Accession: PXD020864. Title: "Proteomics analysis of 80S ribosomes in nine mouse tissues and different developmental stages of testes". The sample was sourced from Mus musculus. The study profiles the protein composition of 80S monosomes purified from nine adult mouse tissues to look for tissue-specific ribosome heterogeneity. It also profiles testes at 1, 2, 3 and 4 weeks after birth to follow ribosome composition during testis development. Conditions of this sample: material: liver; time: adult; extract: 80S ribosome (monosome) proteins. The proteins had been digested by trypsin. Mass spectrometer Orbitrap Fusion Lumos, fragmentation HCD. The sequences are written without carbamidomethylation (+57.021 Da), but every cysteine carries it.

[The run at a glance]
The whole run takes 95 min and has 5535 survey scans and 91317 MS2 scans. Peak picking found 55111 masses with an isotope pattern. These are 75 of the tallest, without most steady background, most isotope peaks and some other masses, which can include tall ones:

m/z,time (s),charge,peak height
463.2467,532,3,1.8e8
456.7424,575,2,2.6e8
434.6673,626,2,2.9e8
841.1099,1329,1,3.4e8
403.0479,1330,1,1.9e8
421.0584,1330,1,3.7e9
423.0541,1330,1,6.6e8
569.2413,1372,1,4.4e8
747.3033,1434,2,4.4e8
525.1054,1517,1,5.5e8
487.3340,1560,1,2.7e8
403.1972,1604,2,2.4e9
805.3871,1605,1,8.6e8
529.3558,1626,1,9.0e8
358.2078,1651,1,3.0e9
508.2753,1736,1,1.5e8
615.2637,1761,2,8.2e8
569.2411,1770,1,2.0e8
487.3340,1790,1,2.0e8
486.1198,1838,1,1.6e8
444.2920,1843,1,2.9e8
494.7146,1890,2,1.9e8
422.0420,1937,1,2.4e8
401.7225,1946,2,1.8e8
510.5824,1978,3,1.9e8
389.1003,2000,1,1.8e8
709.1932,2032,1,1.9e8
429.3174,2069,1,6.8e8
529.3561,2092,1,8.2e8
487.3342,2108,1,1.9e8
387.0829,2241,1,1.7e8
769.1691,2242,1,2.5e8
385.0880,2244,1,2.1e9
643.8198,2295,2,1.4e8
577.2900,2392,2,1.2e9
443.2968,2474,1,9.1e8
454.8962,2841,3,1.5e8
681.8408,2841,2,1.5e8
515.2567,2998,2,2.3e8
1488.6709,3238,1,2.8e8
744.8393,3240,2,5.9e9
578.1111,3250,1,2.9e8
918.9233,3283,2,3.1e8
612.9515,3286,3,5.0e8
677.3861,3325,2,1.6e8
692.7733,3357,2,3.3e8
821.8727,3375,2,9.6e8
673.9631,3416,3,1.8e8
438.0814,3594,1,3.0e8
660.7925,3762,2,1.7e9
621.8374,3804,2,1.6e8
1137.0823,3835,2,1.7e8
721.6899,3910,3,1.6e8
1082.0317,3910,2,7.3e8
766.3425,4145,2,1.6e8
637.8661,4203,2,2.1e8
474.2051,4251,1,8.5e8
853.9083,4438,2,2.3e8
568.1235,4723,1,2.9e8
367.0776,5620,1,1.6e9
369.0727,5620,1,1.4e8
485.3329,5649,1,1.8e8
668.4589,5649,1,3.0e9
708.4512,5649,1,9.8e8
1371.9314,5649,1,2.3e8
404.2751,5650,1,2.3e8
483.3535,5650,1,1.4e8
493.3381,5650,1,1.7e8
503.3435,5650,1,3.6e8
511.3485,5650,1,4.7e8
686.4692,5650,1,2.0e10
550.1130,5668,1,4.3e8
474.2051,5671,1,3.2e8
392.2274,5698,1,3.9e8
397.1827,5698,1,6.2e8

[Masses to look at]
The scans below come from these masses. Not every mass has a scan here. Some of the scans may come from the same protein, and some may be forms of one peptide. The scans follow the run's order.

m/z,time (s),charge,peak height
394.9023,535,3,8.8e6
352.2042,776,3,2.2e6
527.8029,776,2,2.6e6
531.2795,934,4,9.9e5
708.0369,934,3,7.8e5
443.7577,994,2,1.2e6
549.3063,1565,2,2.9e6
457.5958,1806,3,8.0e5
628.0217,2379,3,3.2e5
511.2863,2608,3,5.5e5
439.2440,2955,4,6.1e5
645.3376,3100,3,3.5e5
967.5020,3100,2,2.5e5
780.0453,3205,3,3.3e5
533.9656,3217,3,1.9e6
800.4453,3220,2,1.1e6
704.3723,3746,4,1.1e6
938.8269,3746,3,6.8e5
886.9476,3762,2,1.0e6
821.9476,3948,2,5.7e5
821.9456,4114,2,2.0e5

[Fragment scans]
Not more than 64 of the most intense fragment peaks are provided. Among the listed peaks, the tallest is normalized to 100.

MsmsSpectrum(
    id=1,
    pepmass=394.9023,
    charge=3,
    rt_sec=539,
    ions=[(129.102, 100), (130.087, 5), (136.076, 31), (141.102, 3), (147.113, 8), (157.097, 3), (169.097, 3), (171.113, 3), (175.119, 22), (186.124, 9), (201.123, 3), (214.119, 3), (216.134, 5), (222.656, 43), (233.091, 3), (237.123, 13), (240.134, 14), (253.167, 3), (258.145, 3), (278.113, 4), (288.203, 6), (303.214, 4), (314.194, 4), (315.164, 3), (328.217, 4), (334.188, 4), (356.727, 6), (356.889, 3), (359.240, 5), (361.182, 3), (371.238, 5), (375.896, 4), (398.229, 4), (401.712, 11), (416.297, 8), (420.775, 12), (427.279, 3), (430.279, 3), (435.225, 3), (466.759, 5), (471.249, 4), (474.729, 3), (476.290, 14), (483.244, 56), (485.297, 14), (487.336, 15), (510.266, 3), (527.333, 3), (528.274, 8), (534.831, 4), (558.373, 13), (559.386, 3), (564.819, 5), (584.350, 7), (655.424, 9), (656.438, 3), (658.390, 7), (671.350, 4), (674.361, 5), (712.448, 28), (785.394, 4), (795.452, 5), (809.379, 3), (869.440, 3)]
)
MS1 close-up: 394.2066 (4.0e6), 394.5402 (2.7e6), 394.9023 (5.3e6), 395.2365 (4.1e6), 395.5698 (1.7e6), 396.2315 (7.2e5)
Sequence: GGVEKGPAALRK
Certainty: secure
Protein: Arginase-1 (Arg1, Q61176)
Annotated peaks:
129.102 → y1-H2O+
130.087 → y1-NH3+
147.113 → y1+
186.124 → a3+
214.119 → b3+
240.134 → internal PAA
303.214 → y2+
315.164 → internal EKG
328.217 → y6++
356.727 → y7++
356.889 → y10+++
375.896 → y11+++
416.297 → y3+
420.775 → y8++
476.290 → y9-H2O++
485.297 → y9++
487.336 → y4+
510.266 → b6-H2O+
528.274 → b6+
534.831 → y10++
558.373 → y5+
655.424 → y6+
712.448 → y7+

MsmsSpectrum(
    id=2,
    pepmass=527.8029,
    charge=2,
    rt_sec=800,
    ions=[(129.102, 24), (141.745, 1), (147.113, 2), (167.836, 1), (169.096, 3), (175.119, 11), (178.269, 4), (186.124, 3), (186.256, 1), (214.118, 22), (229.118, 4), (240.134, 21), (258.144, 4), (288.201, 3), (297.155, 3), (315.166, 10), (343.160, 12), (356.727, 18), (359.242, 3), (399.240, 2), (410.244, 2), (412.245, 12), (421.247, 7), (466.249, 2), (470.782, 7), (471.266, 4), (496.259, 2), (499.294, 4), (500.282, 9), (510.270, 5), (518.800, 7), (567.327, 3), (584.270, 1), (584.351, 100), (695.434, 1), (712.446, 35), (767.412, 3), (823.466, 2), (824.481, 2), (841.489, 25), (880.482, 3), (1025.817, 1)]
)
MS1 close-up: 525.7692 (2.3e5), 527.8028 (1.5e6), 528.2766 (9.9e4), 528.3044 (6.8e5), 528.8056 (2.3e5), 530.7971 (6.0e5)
Against scan 1, this peptide measures about 128.09 Da lighter. The peaks in common include scan 1's b3+. Moved by the same mass, divided by the ion's charge: that scan's y2+ to 175.119 (y1+ here), y3+ to 288.201 (y2+ here), y4+ to 359.242 (y3+ here), y7+ to 584.351 (y6+ here), y8++ to 356.727 (y7++ here).
Sequence: GGVEKGPAALR
Certainty: secure
Protein: Arginase-1 (Arg1, Q61176)
Annotated peaks:
169.096 → internal PA
175.119 → y1+
186.124 → a3+
214.118 → b3+
229.118 → internal VE
240.134 → internal PAA
258.144 → internal EK
288.201 → y2+
297.155 → internal GPAA
315.166 → a4+
343.160 → b4+
356.727 → y7++
359.242 → y3+
412.245 → y8-H2O++
421.247 → y8++
470.782 → y9++
499.294 → y10++
510.270 → b6-H2O+
518.800 → precursor-H2O++
567.327 → y6-NH3+
584.351 → y6+
712.446 → y7+
767.412 → b9+
841.489 → y8+
880.482 → b10+

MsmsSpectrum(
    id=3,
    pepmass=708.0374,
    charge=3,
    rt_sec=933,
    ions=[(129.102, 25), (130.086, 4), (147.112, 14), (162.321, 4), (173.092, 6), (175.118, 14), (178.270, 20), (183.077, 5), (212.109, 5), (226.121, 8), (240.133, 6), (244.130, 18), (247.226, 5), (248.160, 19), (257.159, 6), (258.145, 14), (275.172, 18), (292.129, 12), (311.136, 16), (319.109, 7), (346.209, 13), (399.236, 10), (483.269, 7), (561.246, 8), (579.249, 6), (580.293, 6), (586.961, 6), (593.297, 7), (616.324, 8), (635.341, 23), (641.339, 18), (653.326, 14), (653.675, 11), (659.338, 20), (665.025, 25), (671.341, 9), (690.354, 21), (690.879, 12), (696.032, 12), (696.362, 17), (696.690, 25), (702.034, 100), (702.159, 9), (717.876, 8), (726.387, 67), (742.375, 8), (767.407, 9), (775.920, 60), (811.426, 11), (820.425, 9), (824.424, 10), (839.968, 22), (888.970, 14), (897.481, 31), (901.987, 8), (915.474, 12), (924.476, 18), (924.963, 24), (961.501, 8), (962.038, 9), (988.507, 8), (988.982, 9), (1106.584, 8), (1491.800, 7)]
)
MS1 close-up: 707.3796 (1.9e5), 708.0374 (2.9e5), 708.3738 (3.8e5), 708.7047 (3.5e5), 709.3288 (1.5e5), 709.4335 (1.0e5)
Sequence: EAQDKVAVLSQNRAEHAQK
Certainty: secure
Protein: Acetyl-CoA acetyltransferase, cytosolic (Acat2, Q8CAY6)
Annotated peaks:
129.102 → y1-H2O+
130.086 → y1-NH3+
147.112 → y1+
173.092 → a2+
183.077 → b2-H2O+
244.130 → internal DK
257.159 → y2-H2O+
258.145 → y2-NH3+
275.172 → y2+
311.136 → b3-H2O+
346.209 → y3+
483.269 → y4+
641.339 → y11++
653.326 → b6-H2O+
665.025 → y18+++
671.341 → b6+
690.879 → y12++
702.034 → precursor-H2O+++
717.876 → y13-NH3++
726.387 → y13++
742.375 → b7+
767.407 → y14-NH3++
775.920 → y14++
811.426 → b15-H2O++
820.425 → b15++
824.424 → b8-NH3+
839.968 → y15++
888.970 → b16++
897.481 → y16++
915.474 → b17-H2O++
924.476 → b17++
961.501 → y17++
988.507 → b18++

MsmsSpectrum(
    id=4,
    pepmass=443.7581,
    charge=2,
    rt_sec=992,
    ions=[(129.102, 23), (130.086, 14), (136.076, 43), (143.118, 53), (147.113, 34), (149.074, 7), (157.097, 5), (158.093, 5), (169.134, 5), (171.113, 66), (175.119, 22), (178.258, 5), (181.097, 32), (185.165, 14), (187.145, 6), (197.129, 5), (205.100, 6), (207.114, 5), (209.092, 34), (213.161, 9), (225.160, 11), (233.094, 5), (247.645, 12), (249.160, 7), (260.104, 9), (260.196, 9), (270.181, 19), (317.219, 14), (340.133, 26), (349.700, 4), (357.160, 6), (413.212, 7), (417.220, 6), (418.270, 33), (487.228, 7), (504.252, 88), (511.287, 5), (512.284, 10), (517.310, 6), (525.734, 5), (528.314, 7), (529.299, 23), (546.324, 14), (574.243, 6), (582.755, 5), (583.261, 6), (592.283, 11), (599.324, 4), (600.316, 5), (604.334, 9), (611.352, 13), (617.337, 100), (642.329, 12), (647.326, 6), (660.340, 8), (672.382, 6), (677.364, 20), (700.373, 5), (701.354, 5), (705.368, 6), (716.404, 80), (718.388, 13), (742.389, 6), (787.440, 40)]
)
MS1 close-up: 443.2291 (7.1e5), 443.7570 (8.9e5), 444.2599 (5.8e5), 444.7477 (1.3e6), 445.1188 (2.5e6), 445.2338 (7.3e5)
Sequence: VAVLSQNR
Certainty: secure
Protein: Acetyl-CoA acetyltransferase, cytosolic (Acat2, Q8CAY6)
Annotated peaks:
143.118 → a2+
158.093 → y1-NH3+
171.113 → b2+
175.119 → y1+
185.165 → internal VL-CO
213.161 → internal VL
270.181 → b3+
349.700 → y6-H2O++
417.220 → y3+
487.228 → y4-NH3+
504.252 → y4+
599.324 → y5-H2O+
617.337 → y5+
716.404 → y6+
787.440 → y7+

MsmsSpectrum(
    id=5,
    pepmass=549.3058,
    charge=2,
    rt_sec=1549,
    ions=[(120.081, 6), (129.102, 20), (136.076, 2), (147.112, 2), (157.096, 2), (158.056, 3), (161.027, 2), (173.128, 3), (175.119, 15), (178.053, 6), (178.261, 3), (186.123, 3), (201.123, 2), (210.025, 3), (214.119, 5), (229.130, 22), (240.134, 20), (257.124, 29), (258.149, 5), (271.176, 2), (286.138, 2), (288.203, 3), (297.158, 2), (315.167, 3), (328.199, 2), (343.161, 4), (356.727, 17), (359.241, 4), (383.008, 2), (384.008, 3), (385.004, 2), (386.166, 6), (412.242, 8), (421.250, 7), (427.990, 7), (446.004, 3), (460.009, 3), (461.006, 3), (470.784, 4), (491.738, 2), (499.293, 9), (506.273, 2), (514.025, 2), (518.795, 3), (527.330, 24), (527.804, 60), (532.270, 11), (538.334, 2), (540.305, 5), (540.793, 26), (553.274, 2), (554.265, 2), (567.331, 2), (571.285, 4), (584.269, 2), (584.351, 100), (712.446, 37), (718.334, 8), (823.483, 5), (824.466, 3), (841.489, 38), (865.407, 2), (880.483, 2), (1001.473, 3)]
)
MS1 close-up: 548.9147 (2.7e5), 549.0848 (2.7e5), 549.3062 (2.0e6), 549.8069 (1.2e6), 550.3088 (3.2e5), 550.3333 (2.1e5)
Relative to scan 2, this peptide measures about 43.01 Da heavier. Shared peaks include that scan's y3+, y6+, y7+, y7++, y8+, y8++, y9++ and y10++. Moved by the same mass: scan 2's b3+ to 257.124, b4+ to 386.166.
Sequence: (+43.01)-GGVEKGPAALR
Certainty: probable
Protein: Arginase-1 (Arg1, Q61176)
Annotated peaks:
129.102 → internal GV-CO
157.096 → internal GV
158.056 → b2+
175.119 → y1+
186.123 → internal KG
229.130 → a3+
240.134 → internal PAA
257.124 → b3+
271.176 → y2-NH3+
286.138 → internal GVE
288.203 → y2+
297.158 → internal GPAA
315.167 → internal EKG
356.727 → y7++
359.241 → y3+
386.166 → b4+
412.242 → y8-H2O++
421.250 → y8++
470.784 → y9++
499.293 → y10++
527.330 → y5+
540.305 → precursor-H2O++
540.793 → precursor-NH3++
553.274 → b6-H2O+
567.331 → y6-NH3+
571.285 → b6+
584.351 → y6+
712.446 → y7+
823.483 → y8-H2O+
824.466 → y8-NH3+
841.489 → y8+

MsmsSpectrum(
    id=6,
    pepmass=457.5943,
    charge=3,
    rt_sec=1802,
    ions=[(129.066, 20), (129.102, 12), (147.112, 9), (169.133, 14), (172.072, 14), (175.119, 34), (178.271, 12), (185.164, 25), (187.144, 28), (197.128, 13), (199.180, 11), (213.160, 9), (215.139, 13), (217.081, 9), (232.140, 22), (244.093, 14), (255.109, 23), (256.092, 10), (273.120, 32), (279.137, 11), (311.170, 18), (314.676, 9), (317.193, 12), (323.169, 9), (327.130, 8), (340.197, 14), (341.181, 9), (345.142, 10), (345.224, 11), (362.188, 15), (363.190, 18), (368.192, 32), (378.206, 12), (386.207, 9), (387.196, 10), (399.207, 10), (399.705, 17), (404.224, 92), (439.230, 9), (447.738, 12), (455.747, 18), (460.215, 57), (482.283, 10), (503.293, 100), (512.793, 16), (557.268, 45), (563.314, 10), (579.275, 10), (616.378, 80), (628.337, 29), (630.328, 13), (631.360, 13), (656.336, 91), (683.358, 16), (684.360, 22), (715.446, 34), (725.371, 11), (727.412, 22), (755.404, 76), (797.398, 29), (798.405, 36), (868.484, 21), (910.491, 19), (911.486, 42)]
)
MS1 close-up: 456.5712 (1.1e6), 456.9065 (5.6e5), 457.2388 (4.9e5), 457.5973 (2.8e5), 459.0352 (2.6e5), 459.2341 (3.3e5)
Sequence: TRSDPVVIVSAAR
Certainty: secure
Protein: a variant or close relative of Acetyl-CoA acetyltransferase, cytosolic (Acat2, Q8CAY6)
Annotated peaks:
169.133 → internal PV-CO
175.119 → y1+
185.164 → internal VI-CO
197.128 → internal PV
213.160 → internal VI
279.137 → b5++
317.193 → y3+
378.206 → b7++
387.196 → y4-NH3+
404.224 → y4+
460.215 → b4+
503.293 → y5+
557.268 → b5+
563.314 → b11++
616.378 → y6+
628.337 → a6+
656.336 → b6+
715.446 → y7+
727.412 → a7+
755.404 → b7+
868.484 → b8+

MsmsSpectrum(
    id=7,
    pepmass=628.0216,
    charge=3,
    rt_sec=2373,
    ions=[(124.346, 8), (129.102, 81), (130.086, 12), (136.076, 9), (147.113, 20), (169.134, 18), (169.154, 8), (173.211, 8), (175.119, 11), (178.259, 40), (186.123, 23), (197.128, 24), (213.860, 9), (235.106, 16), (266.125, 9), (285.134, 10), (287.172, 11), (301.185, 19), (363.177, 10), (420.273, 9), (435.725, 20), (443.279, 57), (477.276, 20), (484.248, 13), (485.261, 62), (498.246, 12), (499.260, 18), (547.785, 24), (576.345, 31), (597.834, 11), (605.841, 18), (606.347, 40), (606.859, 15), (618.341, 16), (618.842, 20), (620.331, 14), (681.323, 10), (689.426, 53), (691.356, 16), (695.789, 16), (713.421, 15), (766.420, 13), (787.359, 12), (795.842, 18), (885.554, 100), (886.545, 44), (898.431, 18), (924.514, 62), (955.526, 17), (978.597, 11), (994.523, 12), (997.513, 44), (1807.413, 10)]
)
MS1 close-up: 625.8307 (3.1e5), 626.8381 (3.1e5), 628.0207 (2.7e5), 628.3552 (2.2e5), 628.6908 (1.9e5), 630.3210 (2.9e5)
Sequence: AGHFDKEIVPVLVSSRK
Certainty: secure
Protein: Acetyl-CoA acetyltransferase, cytosolic (Acat2, Q8CAY6)
Annotated peaks:
129.102 → y1-H2O+
130.086 → y1-NH3+
147.113 → y1+
266.125 → b3+
443.279 → y8++
477.276 → y4+
499.260 → b9++
547.785 → b10++
576.345 → y5+
689.426 → y6+
885.554 → y8+
898.431 → b8+
997.513 → b9+

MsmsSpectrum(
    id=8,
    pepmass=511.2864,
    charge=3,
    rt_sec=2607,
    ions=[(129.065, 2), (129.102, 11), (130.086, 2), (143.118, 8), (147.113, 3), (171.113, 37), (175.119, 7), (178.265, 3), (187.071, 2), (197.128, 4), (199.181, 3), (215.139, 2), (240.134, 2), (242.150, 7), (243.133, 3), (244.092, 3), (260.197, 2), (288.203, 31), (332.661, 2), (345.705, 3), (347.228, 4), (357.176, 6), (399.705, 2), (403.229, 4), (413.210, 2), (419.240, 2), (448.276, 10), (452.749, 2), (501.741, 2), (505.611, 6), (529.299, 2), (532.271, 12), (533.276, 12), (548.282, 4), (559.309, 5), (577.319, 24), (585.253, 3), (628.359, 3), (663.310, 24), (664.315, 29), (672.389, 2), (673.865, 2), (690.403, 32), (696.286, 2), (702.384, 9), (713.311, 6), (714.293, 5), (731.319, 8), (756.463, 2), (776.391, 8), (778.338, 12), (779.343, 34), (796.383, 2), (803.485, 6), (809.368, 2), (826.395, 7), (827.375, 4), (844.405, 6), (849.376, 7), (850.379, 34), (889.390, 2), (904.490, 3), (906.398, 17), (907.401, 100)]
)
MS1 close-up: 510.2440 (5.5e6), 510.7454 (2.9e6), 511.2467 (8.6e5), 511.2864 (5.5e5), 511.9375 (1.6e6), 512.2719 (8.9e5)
Sequence: KGLTEVKIDEFPR
Certainty: probable
Protein: Acetyl-CoA acetyltransferase, cytosolic (Acat2, Q8CAY6)
Annotated peaks:
175.119 → y1+
419.240 → y3+
452.749 → y7++
505.611 → precursor-NH3+++
529.299 → b5+
548.282 → y4+
628.359 → b6+
663.310 → y5+
673.865 → y11++
702.384 → y12++
756.463 → b7+
776.391 → y6+
904.490 → y7+
Apparently also in the isolation window: LGADMEDLR, charge 2, m/z 510.24; its peaks: b2+ 171.113, b3+ 242.150, y2+ 288.203, b4+ 357.176, y3+ 403.229, y4+ 532.271, y6+ 778.338, y7+ 849.376, y8+ 906.398

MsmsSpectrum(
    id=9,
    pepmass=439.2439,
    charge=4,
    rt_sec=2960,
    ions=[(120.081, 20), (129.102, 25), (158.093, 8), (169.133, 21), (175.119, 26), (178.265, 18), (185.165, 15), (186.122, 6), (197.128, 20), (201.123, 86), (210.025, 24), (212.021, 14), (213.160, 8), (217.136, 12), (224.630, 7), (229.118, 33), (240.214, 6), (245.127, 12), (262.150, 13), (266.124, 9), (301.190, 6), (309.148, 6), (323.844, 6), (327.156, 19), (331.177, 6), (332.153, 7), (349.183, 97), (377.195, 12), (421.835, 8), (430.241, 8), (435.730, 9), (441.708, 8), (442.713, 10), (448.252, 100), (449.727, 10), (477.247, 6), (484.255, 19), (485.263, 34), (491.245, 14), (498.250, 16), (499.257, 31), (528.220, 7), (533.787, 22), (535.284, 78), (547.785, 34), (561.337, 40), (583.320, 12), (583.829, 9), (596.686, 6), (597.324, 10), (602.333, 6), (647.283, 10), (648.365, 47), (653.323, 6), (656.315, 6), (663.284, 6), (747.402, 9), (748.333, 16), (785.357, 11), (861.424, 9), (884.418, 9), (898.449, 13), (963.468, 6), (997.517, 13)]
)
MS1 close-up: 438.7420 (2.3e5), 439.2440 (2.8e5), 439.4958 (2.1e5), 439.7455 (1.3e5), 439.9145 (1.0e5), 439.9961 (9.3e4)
Compared with scan 7, this peptide measures about 128.10 Da lighter. The peaks in common include scan 7's b3+, b8+, b9+, b9++ and b10++. Shifted by that mass: scan 7's y4+ to 349.183 (y3+ here), y5+ to 448.252 (y4+ here), y6+ to 561.337 (y5+ here).
Sequence: AGHFDKEIVPVLVSSR
Certainty: secure
Protein: Acetyl-CoA acetyltransferase, cytosolic (Acat2, Q8CAY6)
Annotated peaks:
120.081 → imm(F)
158.093 → y1-NH3+
169.133 → internal VP-CO
175.119 → y1+
185.165 → internal IV-CO
197.128 → internal VP
213.160 → internal IV
224.630 → y4++
245.127 → y2-NH3+
262.150 → y2+
266.124 → b3+
331.177 → y3-H2O+
332.153 → y3-NH3+
349.183 → y3+
430.241 → y4-H2O+
448.252 → y4+
449.727 → b8++
499.257 → b9++
528.220 → b5+
547.785 → b10++
561.337 → y5+
597.324 → b11++
656.315 → b6+
785.357 → b7+
898.449 → b8+
997.517 → b9+

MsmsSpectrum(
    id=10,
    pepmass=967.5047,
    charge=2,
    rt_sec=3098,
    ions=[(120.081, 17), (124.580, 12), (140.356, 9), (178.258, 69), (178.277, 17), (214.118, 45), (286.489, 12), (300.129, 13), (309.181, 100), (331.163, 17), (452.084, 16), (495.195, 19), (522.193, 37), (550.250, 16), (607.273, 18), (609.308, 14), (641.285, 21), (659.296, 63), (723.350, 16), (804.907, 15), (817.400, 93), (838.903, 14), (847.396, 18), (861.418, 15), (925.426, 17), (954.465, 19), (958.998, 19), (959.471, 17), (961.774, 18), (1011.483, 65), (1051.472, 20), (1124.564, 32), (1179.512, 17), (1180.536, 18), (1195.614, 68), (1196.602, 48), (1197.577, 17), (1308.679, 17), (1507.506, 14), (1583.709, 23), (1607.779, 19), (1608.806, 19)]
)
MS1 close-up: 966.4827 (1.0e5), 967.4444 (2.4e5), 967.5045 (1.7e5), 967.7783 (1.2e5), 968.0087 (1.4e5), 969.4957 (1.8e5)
Sequence: VNINGGAIALGHPLGASGCR
Certainty: secure
Protein: a variant or close relative of Acetyl-CoA acetyltransferase, cytosolic (Acat2, Q8CAY6)
Annotated peaks:
214.118 → b2+
300.129 → internal NGGA
550.250 → y5+
607.273 → y6+
609.308 → b7-NH3+
817.400 → y8+
954.465 → y9+
958.998 → precursor-NH3++
1011.483 → y10+
1124.564 → y11+
1195.614 → y12+
1308.679 → y13+
1607.779 → y17+

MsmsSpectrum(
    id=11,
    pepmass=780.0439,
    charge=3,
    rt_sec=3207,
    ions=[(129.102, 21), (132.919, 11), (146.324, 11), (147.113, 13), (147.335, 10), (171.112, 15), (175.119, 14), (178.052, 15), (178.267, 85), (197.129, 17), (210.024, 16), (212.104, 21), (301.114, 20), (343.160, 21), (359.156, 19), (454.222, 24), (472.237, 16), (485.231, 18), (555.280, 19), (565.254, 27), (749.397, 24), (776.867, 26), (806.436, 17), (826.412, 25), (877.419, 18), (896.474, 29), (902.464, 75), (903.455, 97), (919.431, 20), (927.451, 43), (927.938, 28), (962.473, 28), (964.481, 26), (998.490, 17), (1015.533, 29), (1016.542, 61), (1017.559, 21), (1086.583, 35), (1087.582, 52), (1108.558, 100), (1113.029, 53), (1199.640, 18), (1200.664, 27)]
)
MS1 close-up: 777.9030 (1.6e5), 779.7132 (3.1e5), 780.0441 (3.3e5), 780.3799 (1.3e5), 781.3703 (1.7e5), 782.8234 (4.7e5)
Sequence: IGGDAATTVNN(+0.98)NTPDFGFGGQKR
Certainty: outside chance
Alternatives: IGGDAATTVN(+0.98)NNTPDFGFGGQKR [outside chance]; IGGDAATTVNNN(+0.98)TPDFGFGGQKR [outside chance]; IGGDAATTVNNNTPDFGFGGQKR picked at isotope +1 [outside chance]
Protein: Far upstream element-binding protein 2 (Khsrp, Q3U0V1)
Annotated peaks (top candidate):
171.112 → b2+
175.119 → y1+
301.114 → internal GGDA
343.160 → b4+
359.156 → internal DAAT
485.231 → b6+
749.397 → y7+
776.867 → y14++
896.474 → y8+
927.451 → y17++
998.490 → y19++
1108.558 → y10+
1113.029 → y22++

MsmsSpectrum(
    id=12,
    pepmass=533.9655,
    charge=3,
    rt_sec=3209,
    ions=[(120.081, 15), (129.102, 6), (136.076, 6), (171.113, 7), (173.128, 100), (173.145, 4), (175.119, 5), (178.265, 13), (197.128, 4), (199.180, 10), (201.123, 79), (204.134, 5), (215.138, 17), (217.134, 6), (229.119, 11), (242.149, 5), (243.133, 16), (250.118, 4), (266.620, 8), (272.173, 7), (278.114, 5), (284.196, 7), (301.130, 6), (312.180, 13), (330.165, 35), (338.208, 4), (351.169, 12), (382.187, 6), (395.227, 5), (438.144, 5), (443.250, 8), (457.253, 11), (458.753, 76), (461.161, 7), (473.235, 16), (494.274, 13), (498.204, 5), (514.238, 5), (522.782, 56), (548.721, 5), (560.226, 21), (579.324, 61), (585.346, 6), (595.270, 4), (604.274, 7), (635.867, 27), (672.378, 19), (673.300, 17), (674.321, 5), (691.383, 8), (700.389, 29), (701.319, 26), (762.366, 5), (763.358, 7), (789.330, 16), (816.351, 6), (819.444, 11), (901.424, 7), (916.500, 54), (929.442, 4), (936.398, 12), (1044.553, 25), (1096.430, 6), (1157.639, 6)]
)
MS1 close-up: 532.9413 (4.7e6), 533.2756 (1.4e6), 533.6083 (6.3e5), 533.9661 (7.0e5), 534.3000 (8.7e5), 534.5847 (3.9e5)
Sequence: SLEIIGAPFSKGQPR
Certainty: secure
Protein: Arginase-1 (Arg1, Q61176)
Annotated peaks:
120.081 → imm(F)
171.113 → internal IG
173.128 → a2+
175.119 → y1+
201.123 → b2+
215.138 → internal LE-CO
242.149 → internal IGA
243.133 → internal LE
272.173 → y2+
284.196 → internal IIG
330.165 → b3+
443.250 → b4+
457.253 → y4+
458.753 → y8++
494.274 → y9++
522.782 → y10++
579.324 → y11++
585.346 → y5+
635.867 → y12++
672.378 → y6+
691.383 → y13-H2O++
700.389 → y13++
819.444 → y7+
916.500 → y8+
1044.553 → y10+
1157.639 → y11+
Apparently also in the isolation window: HYCVILDPMGPDGK, charge 3, m/z 534.59; its peaks: y2+ 204.134, b2+ 301.130, b3+ 461.161, y5+ 473.235, b4+ 560.226, y6+ 604.274, y8+ 816.351, b7+ 901.424, y9+ 929.442

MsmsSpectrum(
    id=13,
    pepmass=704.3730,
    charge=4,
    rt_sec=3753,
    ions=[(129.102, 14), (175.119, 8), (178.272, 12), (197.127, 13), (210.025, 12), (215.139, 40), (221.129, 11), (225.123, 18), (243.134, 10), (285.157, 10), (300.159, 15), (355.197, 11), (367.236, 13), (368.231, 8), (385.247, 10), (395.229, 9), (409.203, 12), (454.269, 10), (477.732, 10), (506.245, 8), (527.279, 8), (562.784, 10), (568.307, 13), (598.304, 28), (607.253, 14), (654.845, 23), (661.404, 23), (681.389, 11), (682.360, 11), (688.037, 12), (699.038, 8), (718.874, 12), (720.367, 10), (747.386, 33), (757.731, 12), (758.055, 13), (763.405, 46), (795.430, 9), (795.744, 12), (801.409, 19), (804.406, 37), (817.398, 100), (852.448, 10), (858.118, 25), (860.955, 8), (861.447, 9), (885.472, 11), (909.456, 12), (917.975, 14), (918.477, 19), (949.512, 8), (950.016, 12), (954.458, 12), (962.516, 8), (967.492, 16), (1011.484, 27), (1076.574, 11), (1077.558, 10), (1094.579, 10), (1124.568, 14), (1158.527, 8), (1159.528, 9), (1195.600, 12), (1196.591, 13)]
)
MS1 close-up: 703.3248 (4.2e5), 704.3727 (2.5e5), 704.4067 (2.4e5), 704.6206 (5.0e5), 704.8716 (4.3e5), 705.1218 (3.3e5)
Against scan 10, this peptide measures about 880.47 Da heavier. Shared peaks include that scan's y8+, y9+, y10+, y11+ and y12+. Moved by the same mass: scan 10's b2+ to 1094.579 (b10+ here).
Sequence: ELGLNPEKVNINGGAIALGHPLGASGCR
Certainty: secure
Protein: a variant or close relative of Acetyl-CoA acetyltransferase, cytosolic (Acat2, Q8CAY6)
Annotated peaks:
175.119 → y1+
215.139 → a2+
225.123 → b2-H2O+
243.134 → b2+
285.157 → internal GLN
300.159 → b3+
355.197 → internal PEK
395.229 → b4-H2O+
409.203 → y8++
454.269 → internal PEKV
477.732 → y9++
506.245 → y10++
527.279 → b5+
562.784 → y11++
568.307 → internal PEKVN
598.304 → y12++
607.253 → y6+
654.845 → y13++
681.389 → internal PEKVNI
688.037 → y21+++
699.038 → b21+++
718.874 → y15++
747.386 → y16++
763.405 → y23+++
801.409 → y24+++
804.406 → y17++
817.398 → y8+
858.118 → y26+++
860.955 → y18++
909.456 → y19-NH3++
917.975 → y19++
918.477 → y19++ isotope
954.458 → y9+
1011.484 → y10+
1076.574 → b10-H2O+
1077.558 → b10-NH3+
1094.579 → b10+
1124.568 → y11+
1195.600 → y12+

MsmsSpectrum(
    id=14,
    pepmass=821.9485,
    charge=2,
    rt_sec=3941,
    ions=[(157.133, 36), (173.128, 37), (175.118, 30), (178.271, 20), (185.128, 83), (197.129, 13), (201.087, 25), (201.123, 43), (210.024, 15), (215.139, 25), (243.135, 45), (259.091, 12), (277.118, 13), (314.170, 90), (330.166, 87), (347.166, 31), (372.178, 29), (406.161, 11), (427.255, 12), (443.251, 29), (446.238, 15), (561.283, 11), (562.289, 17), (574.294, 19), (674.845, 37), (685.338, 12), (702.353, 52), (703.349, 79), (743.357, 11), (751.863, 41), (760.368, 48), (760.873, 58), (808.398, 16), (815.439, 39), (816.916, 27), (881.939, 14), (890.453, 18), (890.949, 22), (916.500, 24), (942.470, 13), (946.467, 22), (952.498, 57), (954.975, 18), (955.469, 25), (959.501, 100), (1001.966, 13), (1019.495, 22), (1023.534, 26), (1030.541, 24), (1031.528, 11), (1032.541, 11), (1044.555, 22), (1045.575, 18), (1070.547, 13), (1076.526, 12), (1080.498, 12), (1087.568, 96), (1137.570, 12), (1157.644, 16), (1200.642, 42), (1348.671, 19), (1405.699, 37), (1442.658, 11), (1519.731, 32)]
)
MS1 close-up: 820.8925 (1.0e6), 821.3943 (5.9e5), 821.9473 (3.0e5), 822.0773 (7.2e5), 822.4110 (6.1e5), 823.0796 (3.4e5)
Against scan 12, the neutral mass is about 43.01 Da heavier. The peaks in common include that scan's b2+, b3+, b4+ and y1+. Shifted by that mass: that scan's y8+ to 959.501, y10+ to 1087.568, y11+ to 1200.642.
Sequence: SLEIIGAPFSK(+43.01)GQPR
Certainty: probable
Protein: Arginase-1 (Arg1, Q61176)
Annotated peaks:
173.128 → a2+
175.118 → y1+
201.123 → b2+
330.166 → b3+
443.251 → b4+
942.470 → y8-NH3+
959.501 → y8+
1030.541 → y9+
1070.547 → y10-NH3+
1087.568 → y10+
1200.642 → y11+

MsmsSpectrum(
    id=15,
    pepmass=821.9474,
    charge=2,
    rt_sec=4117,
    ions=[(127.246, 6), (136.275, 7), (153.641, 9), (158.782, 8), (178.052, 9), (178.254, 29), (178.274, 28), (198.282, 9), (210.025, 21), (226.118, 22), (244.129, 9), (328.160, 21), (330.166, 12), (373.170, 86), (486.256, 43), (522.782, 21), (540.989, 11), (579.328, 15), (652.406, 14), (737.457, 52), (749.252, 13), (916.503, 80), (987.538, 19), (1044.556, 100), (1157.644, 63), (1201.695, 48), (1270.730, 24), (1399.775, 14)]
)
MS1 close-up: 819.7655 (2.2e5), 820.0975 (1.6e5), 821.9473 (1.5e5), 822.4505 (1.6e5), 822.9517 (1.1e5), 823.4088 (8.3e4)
Sequence: (+43.01)-SLEIIGAPFSKGQPR
Certainty: uncertain
Protein: Arginase-1 (Arg1, Q61176), if the peptide is right
Annotated peaks:
226.118 → b2-H2O+
244.129 → b2+
373.170 → b3+
486.256 → b4+
522.782 → y10++
579.328 → y11++
916.503 → y8+
987.538 → y9+
1044.556 → y10+
1157.644 → y11+
1270.730 → y12+
1399.775 → y13+

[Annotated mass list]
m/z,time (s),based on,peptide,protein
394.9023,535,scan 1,GGVEKGPAALRK,Arg1
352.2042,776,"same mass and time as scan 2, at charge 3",GGVEKGPAALR,Arg1
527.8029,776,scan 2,GGVEKGPAALR,Arg1
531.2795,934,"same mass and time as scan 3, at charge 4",EAQDKVAVLSQNRAEHAQK,Acat2
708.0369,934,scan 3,EAQDKVAVLSQNRAEHAQK,Acat2
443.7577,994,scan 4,VAVLSQNR,Acat2
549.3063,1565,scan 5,(+43.01)-GGVEKGPAALR,Arg1
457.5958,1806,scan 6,TRSDPVVIVSAAR,a variant or close relative of Acat2
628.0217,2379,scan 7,AGHFDKEIVPVLVSSRK,Acat2
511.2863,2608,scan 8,KGLTEVKIDEFPR,Acat2
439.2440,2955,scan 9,AGHFDKEIVPVLVSSR,Acat2
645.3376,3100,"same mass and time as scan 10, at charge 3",VNINGGAIALGHPLGASGCR,a variant or close relative of Acat2
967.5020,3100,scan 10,VNINGGAIALGHPLGASGCR,a variant or close relative of Acat2
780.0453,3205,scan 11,IGGDAATTVNN(+0.98)NTPDFGFGGQKR (modification uncertain),Khsrp
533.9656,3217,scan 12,SLEIIGAPFSKGQPR,Arg1
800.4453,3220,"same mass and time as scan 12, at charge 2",SLEIIGAPFSKGQPR,Arg1
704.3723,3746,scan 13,ELGLNPEKVNINGGAIALGHPLGASGCR,a variant or close relative of Acat2
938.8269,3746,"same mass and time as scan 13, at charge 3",ELGLNPEKVNINGGAIALGHPLGASGCR,a variant or close relative of Acat2
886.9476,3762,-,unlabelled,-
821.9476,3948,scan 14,SLEIIGAPFSK(+43.01)GQPR,Arg1
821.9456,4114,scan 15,(+43.01)-SLEIIGAPFSKGQPR (only a guess),"Arg1, if the peptide is right"

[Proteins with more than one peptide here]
- Scans 1, 2, 5, 12 and 14: 3 peptides of Arginase-1 (Arg1, Q61176). These scans cover residues 7-33 of its 323 residues. Scan 15 may belong here too.
- Scans 3, 4, 6, 7, 8, 9, 10 and 13: 8 peptides of Acetyl-CoA acetyltransferase, cytosolic (Acat2, Q8CAY6) or of its close relatives.